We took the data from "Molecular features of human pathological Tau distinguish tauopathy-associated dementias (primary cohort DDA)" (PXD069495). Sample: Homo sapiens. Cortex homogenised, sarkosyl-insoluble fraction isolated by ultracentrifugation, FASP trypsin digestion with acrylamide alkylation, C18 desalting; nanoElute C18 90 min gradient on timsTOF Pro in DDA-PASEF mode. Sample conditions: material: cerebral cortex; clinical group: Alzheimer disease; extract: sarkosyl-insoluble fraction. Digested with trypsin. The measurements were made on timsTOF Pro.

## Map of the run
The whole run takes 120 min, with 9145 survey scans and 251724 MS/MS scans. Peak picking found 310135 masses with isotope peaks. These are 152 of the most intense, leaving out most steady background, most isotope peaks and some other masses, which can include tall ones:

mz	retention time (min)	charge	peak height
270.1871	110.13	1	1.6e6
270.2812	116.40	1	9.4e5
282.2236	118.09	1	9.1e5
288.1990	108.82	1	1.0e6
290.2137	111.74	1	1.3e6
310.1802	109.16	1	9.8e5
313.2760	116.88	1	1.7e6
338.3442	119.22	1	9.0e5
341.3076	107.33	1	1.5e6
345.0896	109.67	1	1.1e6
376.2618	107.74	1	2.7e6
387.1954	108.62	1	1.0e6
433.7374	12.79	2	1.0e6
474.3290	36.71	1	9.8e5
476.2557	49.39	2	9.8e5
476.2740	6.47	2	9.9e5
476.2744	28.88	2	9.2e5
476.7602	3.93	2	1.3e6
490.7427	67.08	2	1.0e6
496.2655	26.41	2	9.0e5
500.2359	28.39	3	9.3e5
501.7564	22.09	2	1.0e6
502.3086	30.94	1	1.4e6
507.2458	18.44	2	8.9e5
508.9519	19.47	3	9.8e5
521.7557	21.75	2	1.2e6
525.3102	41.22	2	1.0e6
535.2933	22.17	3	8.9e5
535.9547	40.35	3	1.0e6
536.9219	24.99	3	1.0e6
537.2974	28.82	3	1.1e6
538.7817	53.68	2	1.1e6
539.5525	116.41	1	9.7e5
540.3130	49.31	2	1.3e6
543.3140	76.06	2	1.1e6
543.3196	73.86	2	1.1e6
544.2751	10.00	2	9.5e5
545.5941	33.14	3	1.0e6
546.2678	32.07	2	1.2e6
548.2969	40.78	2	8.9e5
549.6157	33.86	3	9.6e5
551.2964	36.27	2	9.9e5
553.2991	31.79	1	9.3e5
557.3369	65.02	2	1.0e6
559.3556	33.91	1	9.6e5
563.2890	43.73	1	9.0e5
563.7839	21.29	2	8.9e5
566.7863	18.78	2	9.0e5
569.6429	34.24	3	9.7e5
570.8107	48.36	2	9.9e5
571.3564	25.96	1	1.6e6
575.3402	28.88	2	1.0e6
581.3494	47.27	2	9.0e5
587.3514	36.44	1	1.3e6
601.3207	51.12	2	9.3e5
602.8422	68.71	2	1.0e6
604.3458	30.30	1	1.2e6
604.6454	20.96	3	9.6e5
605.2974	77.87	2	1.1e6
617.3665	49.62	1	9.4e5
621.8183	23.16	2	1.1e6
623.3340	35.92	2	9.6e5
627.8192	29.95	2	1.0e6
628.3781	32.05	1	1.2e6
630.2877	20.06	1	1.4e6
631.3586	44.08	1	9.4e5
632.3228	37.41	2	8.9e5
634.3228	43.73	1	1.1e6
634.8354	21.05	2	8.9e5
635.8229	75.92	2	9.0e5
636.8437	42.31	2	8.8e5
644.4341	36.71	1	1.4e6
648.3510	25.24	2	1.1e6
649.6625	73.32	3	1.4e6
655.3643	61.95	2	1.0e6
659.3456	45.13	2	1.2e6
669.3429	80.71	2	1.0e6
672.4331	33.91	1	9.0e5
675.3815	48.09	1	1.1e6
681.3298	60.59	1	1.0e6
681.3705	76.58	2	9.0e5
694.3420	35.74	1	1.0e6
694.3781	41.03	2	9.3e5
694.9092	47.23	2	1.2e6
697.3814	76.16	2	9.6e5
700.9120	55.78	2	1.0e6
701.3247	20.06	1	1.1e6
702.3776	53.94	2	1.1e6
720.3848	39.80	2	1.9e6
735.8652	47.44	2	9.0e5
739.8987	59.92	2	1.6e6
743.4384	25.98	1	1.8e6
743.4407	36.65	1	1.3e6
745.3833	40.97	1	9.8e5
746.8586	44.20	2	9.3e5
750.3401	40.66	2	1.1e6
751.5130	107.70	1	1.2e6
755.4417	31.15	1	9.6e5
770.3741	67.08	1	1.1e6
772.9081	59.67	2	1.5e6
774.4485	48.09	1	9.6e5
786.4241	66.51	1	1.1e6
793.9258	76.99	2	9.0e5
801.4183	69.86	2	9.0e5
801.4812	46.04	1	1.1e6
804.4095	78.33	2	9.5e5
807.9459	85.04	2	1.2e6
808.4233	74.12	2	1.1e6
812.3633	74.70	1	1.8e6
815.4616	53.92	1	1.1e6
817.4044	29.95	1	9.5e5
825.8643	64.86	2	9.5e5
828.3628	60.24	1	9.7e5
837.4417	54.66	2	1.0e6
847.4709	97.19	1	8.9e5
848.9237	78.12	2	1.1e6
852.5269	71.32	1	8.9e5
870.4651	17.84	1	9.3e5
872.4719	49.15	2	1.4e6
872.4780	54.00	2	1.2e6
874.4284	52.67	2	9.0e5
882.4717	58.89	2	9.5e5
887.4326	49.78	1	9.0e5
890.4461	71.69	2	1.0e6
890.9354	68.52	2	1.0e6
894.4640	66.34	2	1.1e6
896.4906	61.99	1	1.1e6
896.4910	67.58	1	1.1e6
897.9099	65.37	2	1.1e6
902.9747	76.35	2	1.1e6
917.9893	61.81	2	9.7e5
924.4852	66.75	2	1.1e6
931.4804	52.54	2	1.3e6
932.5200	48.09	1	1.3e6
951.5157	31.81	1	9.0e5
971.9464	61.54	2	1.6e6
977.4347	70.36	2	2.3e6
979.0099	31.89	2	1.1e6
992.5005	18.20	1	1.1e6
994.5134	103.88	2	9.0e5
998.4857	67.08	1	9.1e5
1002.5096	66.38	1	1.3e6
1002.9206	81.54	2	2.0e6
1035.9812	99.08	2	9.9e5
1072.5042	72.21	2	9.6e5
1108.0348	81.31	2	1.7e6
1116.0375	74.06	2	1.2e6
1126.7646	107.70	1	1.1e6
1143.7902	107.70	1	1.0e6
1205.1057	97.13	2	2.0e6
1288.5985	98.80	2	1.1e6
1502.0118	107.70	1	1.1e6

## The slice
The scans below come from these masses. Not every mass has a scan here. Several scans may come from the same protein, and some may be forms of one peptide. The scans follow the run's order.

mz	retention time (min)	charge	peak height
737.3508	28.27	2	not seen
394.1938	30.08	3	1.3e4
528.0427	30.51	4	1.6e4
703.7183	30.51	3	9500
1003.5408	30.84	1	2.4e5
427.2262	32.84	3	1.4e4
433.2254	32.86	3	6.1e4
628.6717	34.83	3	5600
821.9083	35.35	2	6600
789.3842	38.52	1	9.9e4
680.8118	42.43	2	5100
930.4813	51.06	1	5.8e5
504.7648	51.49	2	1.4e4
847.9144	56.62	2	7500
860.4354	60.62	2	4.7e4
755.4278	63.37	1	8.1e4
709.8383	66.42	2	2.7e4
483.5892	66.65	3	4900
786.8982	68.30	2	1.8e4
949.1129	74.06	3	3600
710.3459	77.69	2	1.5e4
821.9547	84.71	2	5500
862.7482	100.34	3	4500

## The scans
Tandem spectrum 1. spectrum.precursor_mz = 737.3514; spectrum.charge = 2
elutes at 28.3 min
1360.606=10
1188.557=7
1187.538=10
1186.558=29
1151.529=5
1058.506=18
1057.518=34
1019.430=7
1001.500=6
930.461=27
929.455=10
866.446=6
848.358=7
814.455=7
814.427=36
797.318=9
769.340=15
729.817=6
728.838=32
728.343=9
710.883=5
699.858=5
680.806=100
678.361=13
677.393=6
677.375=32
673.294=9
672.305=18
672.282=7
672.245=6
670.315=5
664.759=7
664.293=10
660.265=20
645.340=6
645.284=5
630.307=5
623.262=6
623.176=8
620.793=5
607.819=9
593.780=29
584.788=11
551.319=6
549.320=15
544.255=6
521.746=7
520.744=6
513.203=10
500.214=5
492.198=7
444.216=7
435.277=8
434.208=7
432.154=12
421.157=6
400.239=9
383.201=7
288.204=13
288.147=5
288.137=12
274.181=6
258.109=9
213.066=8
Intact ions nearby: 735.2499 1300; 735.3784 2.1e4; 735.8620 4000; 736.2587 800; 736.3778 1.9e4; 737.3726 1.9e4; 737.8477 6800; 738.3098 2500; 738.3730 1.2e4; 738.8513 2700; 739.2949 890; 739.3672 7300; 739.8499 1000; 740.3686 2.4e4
Sequence: IC(pam)EQDHQNFLR (near certain)
From: Heat shock protein 105 kDa (HSPH1, Q92598)
Fragment assignments: y10++ at 680.81, y6 at 814.43, y8 at 1057.52, prec-NH3++ at 728.84, y5 at 677.38, y9++ at 593.78, y9 at 1186.56, b5 at 660.27, y10-NH3++ at 672.31, y4 at 549.32, y2 at 288.20, C(pam)EQ internal at 432.15, b2 at 288.14, y9-H2O++ at 584.79, y7 at 929.46, y10 at 1360.61, prec-H2O++ at 728.34, EQ internal at 258.11, b6 at 797.32, y3 at 435.28, y8-NH3++ at 520.74

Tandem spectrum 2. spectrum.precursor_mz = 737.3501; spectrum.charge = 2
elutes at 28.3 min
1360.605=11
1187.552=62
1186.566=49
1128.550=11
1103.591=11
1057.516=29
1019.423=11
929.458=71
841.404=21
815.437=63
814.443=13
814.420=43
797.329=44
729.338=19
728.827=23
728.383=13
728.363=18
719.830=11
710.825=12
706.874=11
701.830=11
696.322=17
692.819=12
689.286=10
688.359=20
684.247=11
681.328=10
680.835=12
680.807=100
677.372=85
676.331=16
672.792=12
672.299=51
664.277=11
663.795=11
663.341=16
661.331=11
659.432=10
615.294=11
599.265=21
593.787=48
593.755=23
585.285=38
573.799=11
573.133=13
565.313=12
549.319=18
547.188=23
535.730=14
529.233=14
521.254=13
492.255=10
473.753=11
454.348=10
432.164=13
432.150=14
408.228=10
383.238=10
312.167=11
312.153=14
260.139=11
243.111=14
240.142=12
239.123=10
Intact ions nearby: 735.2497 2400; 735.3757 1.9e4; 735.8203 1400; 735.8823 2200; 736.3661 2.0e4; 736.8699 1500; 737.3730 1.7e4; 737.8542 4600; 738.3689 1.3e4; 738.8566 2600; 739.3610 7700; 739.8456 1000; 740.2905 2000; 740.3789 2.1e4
The same precursor as scan 1 and at about the same time. Recurring here: that scan's y5, y6, y7, y8, y9, y9++, y10 and y10++.
Sequence: IC(pam)EQDHQNFLR (near certain)
From: Heat shock protein 105 kDa (HSPH1, Q92598)
Fragment assignments: y10++ at 680.81, y5 at 677.37, y7 at 929.46, y10-NH3++ at 672.30, y9 at 1186.57, y9++ at 593.79, b6 at 797.33, y8 at 1057.52, b9++ at 593.76, C(pam)EQD internal at 547.19, prec-NH3++ at 728.83, y4 at 549.32, QN internal at 243.11, y6 at 814.44, a2 at 260.14, y10 at 1360.61

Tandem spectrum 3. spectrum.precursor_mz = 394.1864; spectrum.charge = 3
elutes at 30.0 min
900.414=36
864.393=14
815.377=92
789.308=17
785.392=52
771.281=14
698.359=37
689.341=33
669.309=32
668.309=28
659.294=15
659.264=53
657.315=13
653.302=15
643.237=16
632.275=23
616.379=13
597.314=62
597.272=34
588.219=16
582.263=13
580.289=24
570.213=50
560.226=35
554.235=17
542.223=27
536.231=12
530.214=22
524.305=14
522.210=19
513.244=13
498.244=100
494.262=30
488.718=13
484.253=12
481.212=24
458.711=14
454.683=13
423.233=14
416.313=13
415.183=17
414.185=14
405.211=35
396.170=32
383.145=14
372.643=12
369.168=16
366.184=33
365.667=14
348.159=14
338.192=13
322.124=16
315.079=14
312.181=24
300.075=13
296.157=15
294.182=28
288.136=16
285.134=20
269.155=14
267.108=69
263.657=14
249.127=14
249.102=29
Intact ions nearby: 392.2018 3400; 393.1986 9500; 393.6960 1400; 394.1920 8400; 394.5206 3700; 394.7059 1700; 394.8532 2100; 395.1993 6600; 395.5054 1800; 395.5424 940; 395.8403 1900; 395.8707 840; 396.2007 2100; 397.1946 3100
Sequence: VEHFC(pam)AEFK (very likely)
From: Heat shock protein 105 kDa (HSPH1, Q92598)
Fragment assignments: y6 at 815.38, y3-H2O at 405.21, y4 at 494.26, y5 at 668.31, y2 at 294.18, b4 at 513.24

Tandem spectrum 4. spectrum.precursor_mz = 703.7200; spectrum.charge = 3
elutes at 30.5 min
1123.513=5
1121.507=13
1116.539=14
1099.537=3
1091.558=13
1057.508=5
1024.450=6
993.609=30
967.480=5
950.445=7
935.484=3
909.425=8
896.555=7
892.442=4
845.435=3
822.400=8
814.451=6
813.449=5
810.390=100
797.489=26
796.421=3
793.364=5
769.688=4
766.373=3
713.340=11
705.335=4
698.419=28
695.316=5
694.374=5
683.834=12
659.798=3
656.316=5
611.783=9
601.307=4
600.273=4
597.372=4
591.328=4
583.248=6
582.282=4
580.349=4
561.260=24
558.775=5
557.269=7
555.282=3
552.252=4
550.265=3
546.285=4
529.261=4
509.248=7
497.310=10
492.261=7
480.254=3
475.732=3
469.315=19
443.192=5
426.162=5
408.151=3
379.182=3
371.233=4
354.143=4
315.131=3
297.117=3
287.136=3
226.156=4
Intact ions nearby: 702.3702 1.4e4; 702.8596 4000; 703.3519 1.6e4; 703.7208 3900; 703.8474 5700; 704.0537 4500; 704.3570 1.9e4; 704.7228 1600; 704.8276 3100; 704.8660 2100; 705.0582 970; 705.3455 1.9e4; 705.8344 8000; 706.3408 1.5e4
Sequence: IKELNNTC(pam)EPVVTQPKPK (very likely)
From: Heat shock protein 105 kDa (HSPH1, Q92598)
Fragment assignments: y9 at 993.61, y6 at 698.42, y7 at 797.49, y4 at 469.32, b9 at 1116.54, y9++ at 497.31, y8 at 896.56, b9++ at 558.78, b7 at 813.45, b3 at 371.23, y2-H2O at 226.16, b5-H2O at 580.35, y5 at 597.37, b9-NH3++ at 550.27, b7-NH3 at 796.42

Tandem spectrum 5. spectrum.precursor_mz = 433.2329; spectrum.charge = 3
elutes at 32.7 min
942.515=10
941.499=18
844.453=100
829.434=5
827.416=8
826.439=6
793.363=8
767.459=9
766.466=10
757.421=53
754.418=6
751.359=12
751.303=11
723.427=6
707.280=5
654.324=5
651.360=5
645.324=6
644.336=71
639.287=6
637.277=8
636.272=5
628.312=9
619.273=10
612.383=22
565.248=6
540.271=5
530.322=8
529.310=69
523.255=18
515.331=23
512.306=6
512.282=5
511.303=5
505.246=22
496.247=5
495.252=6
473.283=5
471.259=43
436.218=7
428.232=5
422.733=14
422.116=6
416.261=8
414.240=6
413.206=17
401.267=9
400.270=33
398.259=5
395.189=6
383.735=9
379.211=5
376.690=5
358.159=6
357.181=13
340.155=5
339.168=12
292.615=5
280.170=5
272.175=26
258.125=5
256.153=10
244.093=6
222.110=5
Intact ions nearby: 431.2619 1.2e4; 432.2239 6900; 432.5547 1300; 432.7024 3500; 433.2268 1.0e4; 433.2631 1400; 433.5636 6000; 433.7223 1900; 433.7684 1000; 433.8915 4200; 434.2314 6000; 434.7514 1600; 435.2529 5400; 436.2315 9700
Sequence: QDLPSLDEKPR (near certain)
From: Heat shock protein 105 kDa (HSPH1, Q92598)
Fragment assignments: y7 at 844.45, y5 at 644.34, y4 at 529.31, y6 at 757.42, y8++ at 471.26, y3 at 400.27, y2 at 272.18, b9-NH3++ at 505.25, y8 at 941.50, b5-H2O at 523.26, DLPS internal at 413.21, y7++ at 422.73, b3 at 357.18, b3-H2O at 339.17, b7-H2O at 751.36, y4-H2O++ at 256.15, y7-NH3 at 827.42, b4-H2O at 436.22, LDE internal at 358.16, y7-H2O at 826.44, b2 at 244.09, y6++ at 379.21, b3-NH3 at 340.16, y4-NH3 at 512.28, y4-H2O at 511.30

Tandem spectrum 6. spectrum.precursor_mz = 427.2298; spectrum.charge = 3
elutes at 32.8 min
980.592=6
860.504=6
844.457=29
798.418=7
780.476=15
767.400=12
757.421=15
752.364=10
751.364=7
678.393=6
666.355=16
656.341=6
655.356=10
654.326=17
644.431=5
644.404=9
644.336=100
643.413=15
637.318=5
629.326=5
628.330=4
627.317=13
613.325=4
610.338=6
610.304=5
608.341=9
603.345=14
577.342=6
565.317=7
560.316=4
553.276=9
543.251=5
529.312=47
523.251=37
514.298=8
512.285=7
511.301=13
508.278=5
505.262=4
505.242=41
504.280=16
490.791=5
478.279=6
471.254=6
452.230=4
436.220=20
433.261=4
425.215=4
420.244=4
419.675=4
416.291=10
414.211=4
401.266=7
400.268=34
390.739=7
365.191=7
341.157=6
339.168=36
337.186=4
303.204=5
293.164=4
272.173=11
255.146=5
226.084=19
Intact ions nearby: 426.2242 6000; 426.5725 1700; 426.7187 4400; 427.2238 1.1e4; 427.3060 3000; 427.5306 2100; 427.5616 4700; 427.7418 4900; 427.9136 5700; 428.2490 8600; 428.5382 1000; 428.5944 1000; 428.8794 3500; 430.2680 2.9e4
Compared with scan 5, this peptide measures about 18.01 Da lighter. Recurring here: that scan's y2, y3, y4, y5, y6, y7 and y8++. Shifted by that mass: scan 5's b2 to 226.08, b3 to 339.17.
Sequence: QD(-h2o)LPSLDEKPR (very likely)
From: Heat shock protein 105 kDa (HSPH1, Q92598)
Fragment assignments: y5 at 644.34, y4 at 529.31, b5-H2O at 505.24, b5 at 523.25, b3 at 339.17, y3 at 400.27, y7 at 844.46, b4 at 436.22, b2 at 226.08, y6 at 757.42, y5-NH3 at 627.32, y4-H2O at 511.30, y2 at 272.17, b10++ at 553.28, b7 at 751.36, y4-NH3 at 512.29, y8++ at 471.25, y2-NH3 at 255.15, y7-NH3++ at 414.21

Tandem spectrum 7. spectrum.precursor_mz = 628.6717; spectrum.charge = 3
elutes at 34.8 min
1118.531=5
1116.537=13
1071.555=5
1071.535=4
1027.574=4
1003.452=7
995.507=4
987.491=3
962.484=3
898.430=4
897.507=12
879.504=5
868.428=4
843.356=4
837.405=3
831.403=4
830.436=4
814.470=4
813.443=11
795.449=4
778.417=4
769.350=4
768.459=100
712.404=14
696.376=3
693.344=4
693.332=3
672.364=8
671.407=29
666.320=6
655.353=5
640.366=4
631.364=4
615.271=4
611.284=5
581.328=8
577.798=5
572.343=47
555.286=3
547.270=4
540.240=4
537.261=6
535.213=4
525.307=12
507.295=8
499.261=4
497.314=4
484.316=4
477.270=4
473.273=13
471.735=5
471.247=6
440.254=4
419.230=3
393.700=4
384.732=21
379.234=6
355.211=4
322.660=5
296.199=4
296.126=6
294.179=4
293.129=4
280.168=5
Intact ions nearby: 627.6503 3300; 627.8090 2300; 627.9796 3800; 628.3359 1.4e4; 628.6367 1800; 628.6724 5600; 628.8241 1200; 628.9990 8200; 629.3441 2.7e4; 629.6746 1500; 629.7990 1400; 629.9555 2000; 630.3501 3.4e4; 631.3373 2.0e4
Relative to scan 4, this peptide measures about 225.14 Da lighter. The peaks in common include that scan's b7 and b9. Moved by the same mass, divided by the ion's charge: scan 4's y6 to 473.27 (y4 here), y7 to 572.34 (y5 here), y8 to 671.41 (y6 here), y9 to 768.46 (y7 here), y9++ to 384.73 (y7++ here).
Sequence: IKELNNTC(pam)EPVVTQPK (near certain)
From: Heat shock protein 105 kDa (HSPH1, Q92598)
Fragment assignments: y7 at 768.46, y5 at 572.34, y6 at 671.41, y7++ at 384.73, b6 at 712.40, y4 at 473.27, b9 at 1116.54, PVVTQ internal at 525.31, y8 at 897.51, b7 at 813.44, b5-NH3 at 581.33, y8-H2O at 879.50, y10-H2O++ at 577.80, y9 at 1071.56, PVV internal at 296.20, y8-H2O++ at 440.25, b4 at 484.32, b7-H2O at 795.45, b8 at 987.49

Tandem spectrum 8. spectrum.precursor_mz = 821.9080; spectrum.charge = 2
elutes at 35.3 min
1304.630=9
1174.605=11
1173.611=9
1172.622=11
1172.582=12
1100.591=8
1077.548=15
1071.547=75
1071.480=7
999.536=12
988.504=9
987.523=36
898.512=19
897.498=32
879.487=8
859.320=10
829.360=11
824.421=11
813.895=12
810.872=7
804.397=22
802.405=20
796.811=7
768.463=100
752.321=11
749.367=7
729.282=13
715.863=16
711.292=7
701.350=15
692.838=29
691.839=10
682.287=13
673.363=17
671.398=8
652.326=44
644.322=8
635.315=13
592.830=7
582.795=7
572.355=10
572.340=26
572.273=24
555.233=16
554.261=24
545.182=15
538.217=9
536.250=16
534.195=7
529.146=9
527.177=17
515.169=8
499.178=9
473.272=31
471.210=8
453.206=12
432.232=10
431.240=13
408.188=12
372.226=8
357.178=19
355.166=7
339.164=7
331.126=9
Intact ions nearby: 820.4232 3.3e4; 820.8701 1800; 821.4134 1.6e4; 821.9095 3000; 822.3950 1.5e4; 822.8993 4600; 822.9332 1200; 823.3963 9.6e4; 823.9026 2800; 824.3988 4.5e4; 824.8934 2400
Compared with scan 7, the neutral mass is about 241.19 Da lighter. Recurring here: scan 7's y4, y5, y6, y7, y8 and y9. Shifted by that mass: scan 7's b6 to 471.21 (b4 here).
Sequence: ELNNTC(pam)EPVVTQPK (near certain)
From: Heat shock protein 105 kDa (HSPH1, Q92598)
Fragment assignments: y7 at 768.46, y9 at 1071.55, y8 at 897.50, y4 at 473.27, y5 at 572.34, b5 at 572.27, b5-H2O at 554.26, b3 at 357.18, b5-NH3 at 555.23, b6-NH3 at 729.28, y11-NH3++ at 635.32, y10 at 1172.58, b4-H2O at 453.21, y12-H2O++ at 691.84, y8-H2O at 879.49, b4 at 471.21, y3 at 372.23, y6 at 671.40, b3-H2O at 339.16, b9 at 1071.48

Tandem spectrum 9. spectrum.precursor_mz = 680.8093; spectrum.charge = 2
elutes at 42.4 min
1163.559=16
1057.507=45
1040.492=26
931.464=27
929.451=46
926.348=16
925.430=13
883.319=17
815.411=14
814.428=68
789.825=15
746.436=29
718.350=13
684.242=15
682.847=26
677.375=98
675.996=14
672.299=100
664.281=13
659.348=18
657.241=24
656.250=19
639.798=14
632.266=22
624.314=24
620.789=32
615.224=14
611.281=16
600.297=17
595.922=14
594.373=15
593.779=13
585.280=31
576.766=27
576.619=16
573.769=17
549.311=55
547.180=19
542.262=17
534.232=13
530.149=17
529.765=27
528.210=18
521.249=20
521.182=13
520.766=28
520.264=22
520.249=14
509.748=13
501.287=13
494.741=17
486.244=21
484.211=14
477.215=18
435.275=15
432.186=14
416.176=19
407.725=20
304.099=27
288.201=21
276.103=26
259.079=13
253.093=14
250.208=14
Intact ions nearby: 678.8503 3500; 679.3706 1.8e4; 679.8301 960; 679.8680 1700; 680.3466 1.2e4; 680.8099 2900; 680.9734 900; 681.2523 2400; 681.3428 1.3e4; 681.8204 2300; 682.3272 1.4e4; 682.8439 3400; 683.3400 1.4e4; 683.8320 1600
Against scan 2, this peptide measures about 113.08 Da lighter. The peaks in common include that scan's y4, y5, y6, y7, y8 and y9++. Moved by the same mass: that scan's b6 to 684.24 (b5 here).
Sequence: C(pam)EQDHQNFLR (near certain)
From: Heat shock protein 105 kDa (HSPH1, Q92598)
Fragment assignments: prec-NH3++ at 672.30, y5 at 677.38, y6 at 814.43, y4 at 549.31, y7 at 929.45, y8 at 1057.51, y9-NH3++ at 585.28, y8-H2O++ isotope at 520.77, b2 at 304.10, a2 at 276.10, y8-NH3 at 1040.49, y8-H2O++ at 520.26, y2 at 288.20, y6++ at 407.73, b4 at 547.18, b8-H2O++ at 528.21, b4-NH3 at 530.15, b7 at 926.35, y3 at 435.28, b5 at 684.24, DH internal at 253.09, y9++ at 593.78

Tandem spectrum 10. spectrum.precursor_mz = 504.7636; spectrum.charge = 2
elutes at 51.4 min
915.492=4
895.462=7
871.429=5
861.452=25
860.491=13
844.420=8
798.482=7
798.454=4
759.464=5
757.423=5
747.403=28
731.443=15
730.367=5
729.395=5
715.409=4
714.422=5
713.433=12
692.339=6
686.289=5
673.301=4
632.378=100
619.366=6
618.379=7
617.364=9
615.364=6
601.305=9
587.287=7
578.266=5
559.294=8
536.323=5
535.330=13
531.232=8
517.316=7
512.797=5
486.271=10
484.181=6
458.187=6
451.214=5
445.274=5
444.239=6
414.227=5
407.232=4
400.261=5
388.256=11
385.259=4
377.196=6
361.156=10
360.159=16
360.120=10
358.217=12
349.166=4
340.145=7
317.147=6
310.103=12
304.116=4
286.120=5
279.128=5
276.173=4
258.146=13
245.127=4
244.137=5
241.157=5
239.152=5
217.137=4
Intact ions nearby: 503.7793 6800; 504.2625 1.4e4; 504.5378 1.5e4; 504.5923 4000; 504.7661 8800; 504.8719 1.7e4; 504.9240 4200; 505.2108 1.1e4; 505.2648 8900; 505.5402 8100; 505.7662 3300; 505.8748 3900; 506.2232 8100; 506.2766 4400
Sequence: FNDPFIQK (near certain)
From: Heat shock protein 105 kDa (HSPH1, Q92598)
Fragment assignments: y5 at 632.38, y6 at 747.40, y7 at 861.45, DPF internal at 360.16, y2-NH3 at 258.15, y4 at 535.33, y3 at 388.26, PFIQ internal at 486.27, b3-NH3 at 360.12, y7-NH3 at 844.42, y4-H2O at 517.32, y6-NH3 at 730.37, y6-H2O at 729.40

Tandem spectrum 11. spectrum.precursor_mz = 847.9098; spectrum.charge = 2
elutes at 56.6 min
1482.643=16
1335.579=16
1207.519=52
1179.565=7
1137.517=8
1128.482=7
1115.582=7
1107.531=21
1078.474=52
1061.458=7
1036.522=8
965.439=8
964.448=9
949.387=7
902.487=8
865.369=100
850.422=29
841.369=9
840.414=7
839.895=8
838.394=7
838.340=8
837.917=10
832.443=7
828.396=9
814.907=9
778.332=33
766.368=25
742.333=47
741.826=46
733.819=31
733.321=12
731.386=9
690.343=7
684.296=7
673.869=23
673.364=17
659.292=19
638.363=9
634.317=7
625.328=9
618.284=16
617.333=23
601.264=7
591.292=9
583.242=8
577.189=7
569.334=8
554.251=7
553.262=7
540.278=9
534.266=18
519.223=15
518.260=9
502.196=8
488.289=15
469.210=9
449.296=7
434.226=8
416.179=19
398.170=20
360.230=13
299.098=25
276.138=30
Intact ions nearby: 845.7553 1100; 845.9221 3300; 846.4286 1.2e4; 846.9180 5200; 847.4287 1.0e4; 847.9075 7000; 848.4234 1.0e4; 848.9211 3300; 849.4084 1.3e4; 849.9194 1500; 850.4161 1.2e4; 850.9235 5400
Sequence: VIFQENVSDENSWK (near certain)
From: Nuclear factor of activated T-cells 5 (NFAT5, O94916)
Fragment assignments: y7 at 865.37, y10 at 1207.52, y9 at 1078.47, y12++ isotope at 742.33, y12++ at 741.83, y6 at 778.33, b5 at 617.33, y11-H2O++ at 659.29, NVSD internal at 416.18, y4 at 534.27, y11 at 1335.58, y12 at 1482.64, b4 at 488.29, FQEN internal at 519.22, b3 at 360.23, y12-NH3++ at 733.32, y8 at 964.45, b6 at 731.39, IFQE internal at 518.26, y9-NH3 at 1061.46

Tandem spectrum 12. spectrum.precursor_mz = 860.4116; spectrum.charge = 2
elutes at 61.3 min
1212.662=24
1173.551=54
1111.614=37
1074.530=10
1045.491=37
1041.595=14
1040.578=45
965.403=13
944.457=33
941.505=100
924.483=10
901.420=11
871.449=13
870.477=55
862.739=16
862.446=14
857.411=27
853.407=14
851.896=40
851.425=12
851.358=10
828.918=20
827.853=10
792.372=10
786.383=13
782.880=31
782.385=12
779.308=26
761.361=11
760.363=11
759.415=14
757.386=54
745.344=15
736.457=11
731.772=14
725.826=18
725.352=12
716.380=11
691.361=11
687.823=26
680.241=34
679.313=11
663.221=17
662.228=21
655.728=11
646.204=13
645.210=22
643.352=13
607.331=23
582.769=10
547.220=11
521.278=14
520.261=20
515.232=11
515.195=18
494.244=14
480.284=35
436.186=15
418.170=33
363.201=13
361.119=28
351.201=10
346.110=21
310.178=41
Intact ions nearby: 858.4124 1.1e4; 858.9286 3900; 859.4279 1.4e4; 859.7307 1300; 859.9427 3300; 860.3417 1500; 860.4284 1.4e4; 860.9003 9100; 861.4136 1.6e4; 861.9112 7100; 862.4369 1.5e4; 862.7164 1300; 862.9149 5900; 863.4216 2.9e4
Sequence: MNDM(ox)TAVALNYGIYK (near certain)
From: Heat shock protein 105 kDa (HSPH1, Q92598)
Fragment assignments: y8 at 941.51, y7 at 870.48, y6 at 757.39, y9 at 1040.58, y2 at 310.18, prec-NH3++ at 851.90, y10 at 1111.61, y4 at 480.28, b6 at 680.24, b3 at 361.12, b7 at 779.31, y11 at 1212.66, b6-H2O at 662.23, b6-NH3 at 663.22, y14-NH3++ at 786.38, y5 at 643.35, y8-NH3 at 924.48

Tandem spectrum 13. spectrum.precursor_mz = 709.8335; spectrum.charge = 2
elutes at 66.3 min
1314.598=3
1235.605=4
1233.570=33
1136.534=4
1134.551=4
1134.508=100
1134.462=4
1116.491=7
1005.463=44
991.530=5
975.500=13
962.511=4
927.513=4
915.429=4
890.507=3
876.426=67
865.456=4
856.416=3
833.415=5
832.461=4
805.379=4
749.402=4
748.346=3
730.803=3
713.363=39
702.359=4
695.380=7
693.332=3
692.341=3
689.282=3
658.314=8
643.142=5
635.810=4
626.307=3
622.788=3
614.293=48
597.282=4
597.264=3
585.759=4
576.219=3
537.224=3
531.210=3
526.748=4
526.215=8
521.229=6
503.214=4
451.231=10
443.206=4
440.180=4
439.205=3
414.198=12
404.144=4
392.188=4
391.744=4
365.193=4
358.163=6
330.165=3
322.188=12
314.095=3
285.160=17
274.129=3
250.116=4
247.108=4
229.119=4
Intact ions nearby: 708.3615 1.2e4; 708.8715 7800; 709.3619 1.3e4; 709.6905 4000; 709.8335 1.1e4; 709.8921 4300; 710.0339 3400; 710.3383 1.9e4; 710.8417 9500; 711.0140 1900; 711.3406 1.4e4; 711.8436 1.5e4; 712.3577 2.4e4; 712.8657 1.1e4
Sequence: NAVEEYVYEFR (near certain)
From: Heat shock protein 105 kDa (HSPH1, Q92598)
Fragment assignments: y8 at 1134.51, y6 at 876.43, y4 at 614.29, y7 at 1005.46, y5 at 713.36, y9 at 1233.57, b3 at 285.16, b4 at 414.20, y2 at 322.19, y3 at 451.23, b5-NH3 at 526.22, y8-H2O at 1116.49, VEE internal at 358.16, VEEY internal at 521.23, VE internal at 229.12, YEF internal at 440.18, b7 at 805.38, y4-NH3 at 597.26, b6-NH3 at 689.28

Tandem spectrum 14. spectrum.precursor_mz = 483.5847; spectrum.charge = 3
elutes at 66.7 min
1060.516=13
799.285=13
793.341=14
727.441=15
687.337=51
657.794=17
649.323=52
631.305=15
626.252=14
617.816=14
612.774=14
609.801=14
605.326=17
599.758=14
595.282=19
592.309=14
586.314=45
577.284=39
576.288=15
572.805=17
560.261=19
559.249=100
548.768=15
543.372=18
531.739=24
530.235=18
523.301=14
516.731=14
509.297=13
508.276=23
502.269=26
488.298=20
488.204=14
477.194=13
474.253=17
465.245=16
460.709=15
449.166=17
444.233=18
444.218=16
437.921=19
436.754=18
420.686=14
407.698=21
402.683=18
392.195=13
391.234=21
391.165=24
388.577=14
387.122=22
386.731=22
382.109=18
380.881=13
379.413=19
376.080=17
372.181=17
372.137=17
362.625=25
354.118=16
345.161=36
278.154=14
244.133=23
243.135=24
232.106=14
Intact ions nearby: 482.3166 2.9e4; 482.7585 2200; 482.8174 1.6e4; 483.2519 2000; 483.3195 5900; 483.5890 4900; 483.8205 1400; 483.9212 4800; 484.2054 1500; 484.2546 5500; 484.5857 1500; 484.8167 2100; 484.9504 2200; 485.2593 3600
Sequence: QAYVD(-h2o)KLEELMK (toss-up) / QAYVDKLEE(-h2o)LMK (long shot)
Too few site-determining ions to place the modification firmly.
From: Heat shock protein 105 kDa (HSPH1, Q92598), if the peptide is right
Fragment assignments for the first candidate: b5 at 559.25, y5 at 649.32, b6 at 687.34, b10++ at 586.31, b3-H2O at 345.16, y4-H2O at 502.27, y3 at 391.23, y7-H2O++ at 436.75, b8++ at 465.25, b4-H2O at 444.22, y5-H2O at 631.31, y2 at 278.15

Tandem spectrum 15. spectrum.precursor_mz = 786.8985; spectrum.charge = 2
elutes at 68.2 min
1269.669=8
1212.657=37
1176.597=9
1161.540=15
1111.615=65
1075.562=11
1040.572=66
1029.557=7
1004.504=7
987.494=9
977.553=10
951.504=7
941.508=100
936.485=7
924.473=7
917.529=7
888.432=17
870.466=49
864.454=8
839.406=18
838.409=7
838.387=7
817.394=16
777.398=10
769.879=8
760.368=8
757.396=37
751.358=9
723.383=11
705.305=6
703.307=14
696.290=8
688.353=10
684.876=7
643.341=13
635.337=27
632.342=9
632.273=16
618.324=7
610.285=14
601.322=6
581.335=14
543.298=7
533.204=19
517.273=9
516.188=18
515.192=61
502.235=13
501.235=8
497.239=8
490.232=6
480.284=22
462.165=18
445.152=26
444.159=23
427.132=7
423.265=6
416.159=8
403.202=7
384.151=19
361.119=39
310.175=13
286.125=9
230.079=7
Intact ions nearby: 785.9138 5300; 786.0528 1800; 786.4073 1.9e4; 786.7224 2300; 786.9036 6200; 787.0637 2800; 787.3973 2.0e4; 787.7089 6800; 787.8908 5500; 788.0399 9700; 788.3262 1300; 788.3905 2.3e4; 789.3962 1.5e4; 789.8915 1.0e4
Compared with scan 12, this peptide measures about 147.03 Da lighter. The peaks in common include scan 12's y4, y5, y6, y7, y8, y9, y10 and y11. Moved by the same mass: scan 12's b6 to 533.20 (b5 here), b7 to 632.27 (b6 here).
Sequence: NDMTAVALNYGIYK (near certain)
From: Heat shock protein 105 kDa (HSPH1, Q92598)
Fragment assignments: y8 at 941.51, y9 at 1040.57, y10 at 1111.62, b5-H2O at 515.19, y7 at 870.47, b3 at 361.12, y6 at 757.40, y11 at 1212.66, b4-H2O at 444.16, y4 at 480.28, b5 at 533.20, b4 at 462.17, b6 at 632.27, b7 at 703.31, y5 at 643.34, y2 at 310.18, YGIY internal at 497.24, b2 at 230.08, y8-NH3 at 924.47, MTAV internal at 403.20, y3 at 423.27

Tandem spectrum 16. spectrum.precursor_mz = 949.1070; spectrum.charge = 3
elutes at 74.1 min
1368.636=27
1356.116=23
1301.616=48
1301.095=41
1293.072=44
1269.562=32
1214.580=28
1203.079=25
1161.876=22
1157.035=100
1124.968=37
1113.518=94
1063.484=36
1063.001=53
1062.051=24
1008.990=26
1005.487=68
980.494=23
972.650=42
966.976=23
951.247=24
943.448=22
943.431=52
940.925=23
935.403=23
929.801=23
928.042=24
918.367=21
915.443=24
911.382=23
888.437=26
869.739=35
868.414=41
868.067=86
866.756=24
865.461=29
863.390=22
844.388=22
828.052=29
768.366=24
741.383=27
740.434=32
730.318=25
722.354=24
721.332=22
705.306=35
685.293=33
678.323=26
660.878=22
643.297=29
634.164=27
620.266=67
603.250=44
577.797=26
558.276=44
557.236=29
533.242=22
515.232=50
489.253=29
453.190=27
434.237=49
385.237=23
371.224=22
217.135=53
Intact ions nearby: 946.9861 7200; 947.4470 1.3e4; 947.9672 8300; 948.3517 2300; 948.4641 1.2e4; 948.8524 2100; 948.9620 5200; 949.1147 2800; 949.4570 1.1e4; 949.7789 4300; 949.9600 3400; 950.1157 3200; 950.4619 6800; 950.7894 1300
Sequence: LMSSNSTDLPLNIEC(pam)FM(ox)NDKDVSGK (very likely)
From: Heat shock protein 105 kDa (HSPH1, Q92598)
Fragment assignments: y20++ at 1157.04, y19++ at 1113.52, y17++ at 1005.49, b6 at 620.27, a2 at 217.14, y18++ at 1063.00, prec-NH3+++ at 943.43, b5-H2O at 515.23, b6-NH3 at 603.25, y23++ at 1301.10, b22-NH3++ at 1269.56, y12++ at 730.32, b7 at 721.33, b5 at 533.24

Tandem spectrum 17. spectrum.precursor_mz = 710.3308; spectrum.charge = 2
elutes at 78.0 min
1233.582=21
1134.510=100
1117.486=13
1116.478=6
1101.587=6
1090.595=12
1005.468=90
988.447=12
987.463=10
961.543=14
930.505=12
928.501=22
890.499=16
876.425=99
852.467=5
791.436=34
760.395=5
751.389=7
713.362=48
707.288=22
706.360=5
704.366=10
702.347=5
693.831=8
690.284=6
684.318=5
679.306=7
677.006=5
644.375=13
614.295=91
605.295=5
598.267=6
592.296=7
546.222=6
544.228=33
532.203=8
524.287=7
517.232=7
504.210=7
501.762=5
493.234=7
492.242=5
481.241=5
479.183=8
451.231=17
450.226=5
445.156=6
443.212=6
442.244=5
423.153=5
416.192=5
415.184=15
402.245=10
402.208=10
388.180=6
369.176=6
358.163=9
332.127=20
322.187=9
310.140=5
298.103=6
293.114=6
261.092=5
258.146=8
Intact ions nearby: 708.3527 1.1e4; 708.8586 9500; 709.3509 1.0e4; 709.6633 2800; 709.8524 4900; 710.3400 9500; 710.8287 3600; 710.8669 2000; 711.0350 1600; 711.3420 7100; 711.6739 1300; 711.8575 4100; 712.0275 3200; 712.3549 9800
Relative to scan 13, the neutral mass is about 0.99 Da heavier. The peaks in common include that scan's y2, y3, y4, y5, y6, y7, y8 and y9. Shifted by that mass: scan 13's b4 to 415.18.
Sequence: N(deam)AVEEYVYEFR (near certain)
From: Heat shock protein 105 kDa (HSPH1, Q92598)
Fragment assignments: y8 at 1134.51, y6 at 876.43, y4 at 614.30, y7 at 1005.47, y5 at 713.36, b5 at 544.23, b6 at 707.29, y9 at 1233.58, y3 at 451.23, b4 at 415.18, y8-NH3 at 1117.49, y7-NH3 at 988.45, y7-H2O at 987.46, VEE internal at 358.16, y2 at 322.19, a3 at 258.15, EY internal at 293.11

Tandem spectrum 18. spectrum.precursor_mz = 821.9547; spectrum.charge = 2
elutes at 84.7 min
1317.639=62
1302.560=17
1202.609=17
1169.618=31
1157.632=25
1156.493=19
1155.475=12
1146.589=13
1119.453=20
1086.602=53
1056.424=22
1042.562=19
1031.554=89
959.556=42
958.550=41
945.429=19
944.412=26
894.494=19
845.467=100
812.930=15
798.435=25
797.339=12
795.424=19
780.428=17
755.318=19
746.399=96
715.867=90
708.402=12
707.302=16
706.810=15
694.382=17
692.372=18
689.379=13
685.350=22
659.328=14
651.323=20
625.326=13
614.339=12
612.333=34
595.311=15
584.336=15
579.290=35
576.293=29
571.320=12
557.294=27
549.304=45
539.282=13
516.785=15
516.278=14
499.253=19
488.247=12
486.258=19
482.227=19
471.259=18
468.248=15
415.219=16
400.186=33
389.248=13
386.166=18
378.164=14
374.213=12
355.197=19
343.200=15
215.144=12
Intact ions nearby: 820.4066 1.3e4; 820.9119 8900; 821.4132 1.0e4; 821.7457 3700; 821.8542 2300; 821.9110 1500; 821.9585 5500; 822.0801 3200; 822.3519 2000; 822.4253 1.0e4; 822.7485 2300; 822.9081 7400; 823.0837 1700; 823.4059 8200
Sequence: SVLDAAQIVGLNC(pam)LR (near certain)
From: Heat shock protein 105 kDa (HSPH1, Q92598)
Fragment assignments: y7 at 845.47, y6 at 746.40, y9 at 1086.60, y8 isotope at 959.56, y8 at 958.55, y4 at 576.29, b6 at 557.29, b8 at 798.44, b7 at 685.35, b5 at 486.26, DAAQ internal at 386.17, b8-H2O at 780.43, b4 at 415.22, b5-H2O at 468.25, y5 at 689.38, b6-H2O at 539.28
Likely also present: SALTVQFVTGTFIEK, charge 2, m/z 820.95; its peaks: y6 at 694.38, y7 at 795.42, y8 at 894.49, y10 at 1169.62

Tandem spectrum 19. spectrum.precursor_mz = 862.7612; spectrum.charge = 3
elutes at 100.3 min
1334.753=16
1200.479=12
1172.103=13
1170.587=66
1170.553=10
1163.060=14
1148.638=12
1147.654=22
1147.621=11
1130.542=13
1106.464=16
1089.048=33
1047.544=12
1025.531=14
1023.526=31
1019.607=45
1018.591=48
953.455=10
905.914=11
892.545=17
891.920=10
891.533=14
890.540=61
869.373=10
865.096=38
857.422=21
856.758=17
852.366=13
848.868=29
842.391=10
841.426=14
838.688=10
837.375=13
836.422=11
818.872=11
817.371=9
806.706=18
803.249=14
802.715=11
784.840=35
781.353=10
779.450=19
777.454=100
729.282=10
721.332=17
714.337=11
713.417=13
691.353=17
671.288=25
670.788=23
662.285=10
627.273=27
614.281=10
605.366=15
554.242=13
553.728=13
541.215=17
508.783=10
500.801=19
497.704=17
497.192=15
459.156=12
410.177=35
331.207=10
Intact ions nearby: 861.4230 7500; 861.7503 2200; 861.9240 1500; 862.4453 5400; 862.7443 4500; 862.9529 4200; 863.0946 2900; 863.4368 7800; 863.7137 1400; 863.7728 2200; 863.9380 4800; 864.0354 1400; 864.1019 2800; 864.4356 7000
Sequence: VM(ox)YMGEEHLFSVEQITAMLLTK (near certain)
From: Heat shock protein 105 kDa (HSPH1, Q92598)
Fragment assignments: y7 at 777.45, y20++ at 1170.59, y8 at 890.54, y9 at 1018.59, b3 at 410.18, b13++ at 784.84, y19++ at 1089.05, y18++ at 1023.53, b14++ at 848.87, b10++ at 627.27, b11++ isotope at 671.29, b11++ at 670.79, y10 at 1147.65, y9-H2O++ at 500.80, b4 at 541.22, prec-H2O+++ at 856.76, b9 at 1106.46, y5 at 605.37, b8++ at 497.19, prec-CH4SO+++ at 841.43, b9++ at 553.73

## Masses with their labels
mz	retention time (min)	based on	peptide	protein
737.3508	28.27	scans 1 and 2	IC(pam)EQDHQNFLR	HSPH1
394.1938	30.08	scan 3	VEHFC(pam)AEFK	HSPH1
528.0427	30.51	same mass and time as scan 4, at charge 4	IKELNNTC(pam)EPVVTQPKPK	HSPH1
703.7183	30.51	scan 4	IKELNNTC(pam)EPVVTQPKPK	HSPH1
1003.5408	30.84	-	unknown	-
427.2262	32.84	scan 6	QD(-h2o)LPSLDEKPR	HSPH1
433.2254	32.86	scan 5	QDLPSLDEKPR	HSPH1
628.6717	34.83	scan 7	IKELNNTC(pam)EPVVTQPK	HSPH1
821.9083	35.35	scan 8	ELNNTC(pam)EPVVTQPK	HSPH1
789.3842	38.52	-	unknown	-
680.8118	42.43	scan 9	C(pam)EQDHQNFLR	HSPH1
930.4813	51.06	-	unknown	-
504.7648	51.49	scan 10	FNDPFIQK	HSPH1
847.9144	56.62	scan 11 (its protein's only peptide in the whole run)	VIFQENVSDENSWK	NFAT5 (rests on one peptide)
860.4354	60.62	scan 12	MNDM(ox)TAVALNYGIYK	HSPH1
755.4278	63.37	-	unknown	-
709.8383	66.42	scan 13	NAVEEYVYEFR	HSPH1
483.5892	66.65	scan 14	QAYVD(-h2o)KLEELMK (only a guess)	HSPH1, if the peptide is right
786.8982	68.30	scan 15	NDMTAVALNYGIYK	HSPH1
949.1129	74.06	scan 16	LMSSNSTDLPLNIEC(pam)FM(ox)NDKDVSGK	HSPH1
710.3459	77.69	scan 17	N(deam)AVEEYVYEFR	HSPH1
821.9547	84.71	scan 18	SVLDAAQIVGLNC(pam)LR	HSPH1
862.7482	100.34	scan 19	VM(ox)YMGEEHLFSVEQITAMLLTK	HSPH1

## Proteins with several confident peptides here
- Scans 1, 2, 3, 4, 5, 6, 7, 8, 9, 10, 12, 13, 15, 16, 17, 18 and 19: 14 peptides of Heat shock protein 105 kDa (HSPH1, Q92598). These scans cover residues 75-82, 103-124, 155-169, 171-196, 241-249, 276-300, 636-646, 657-667 and 789-806 of its 858 residues. Scan 14 may belong here too.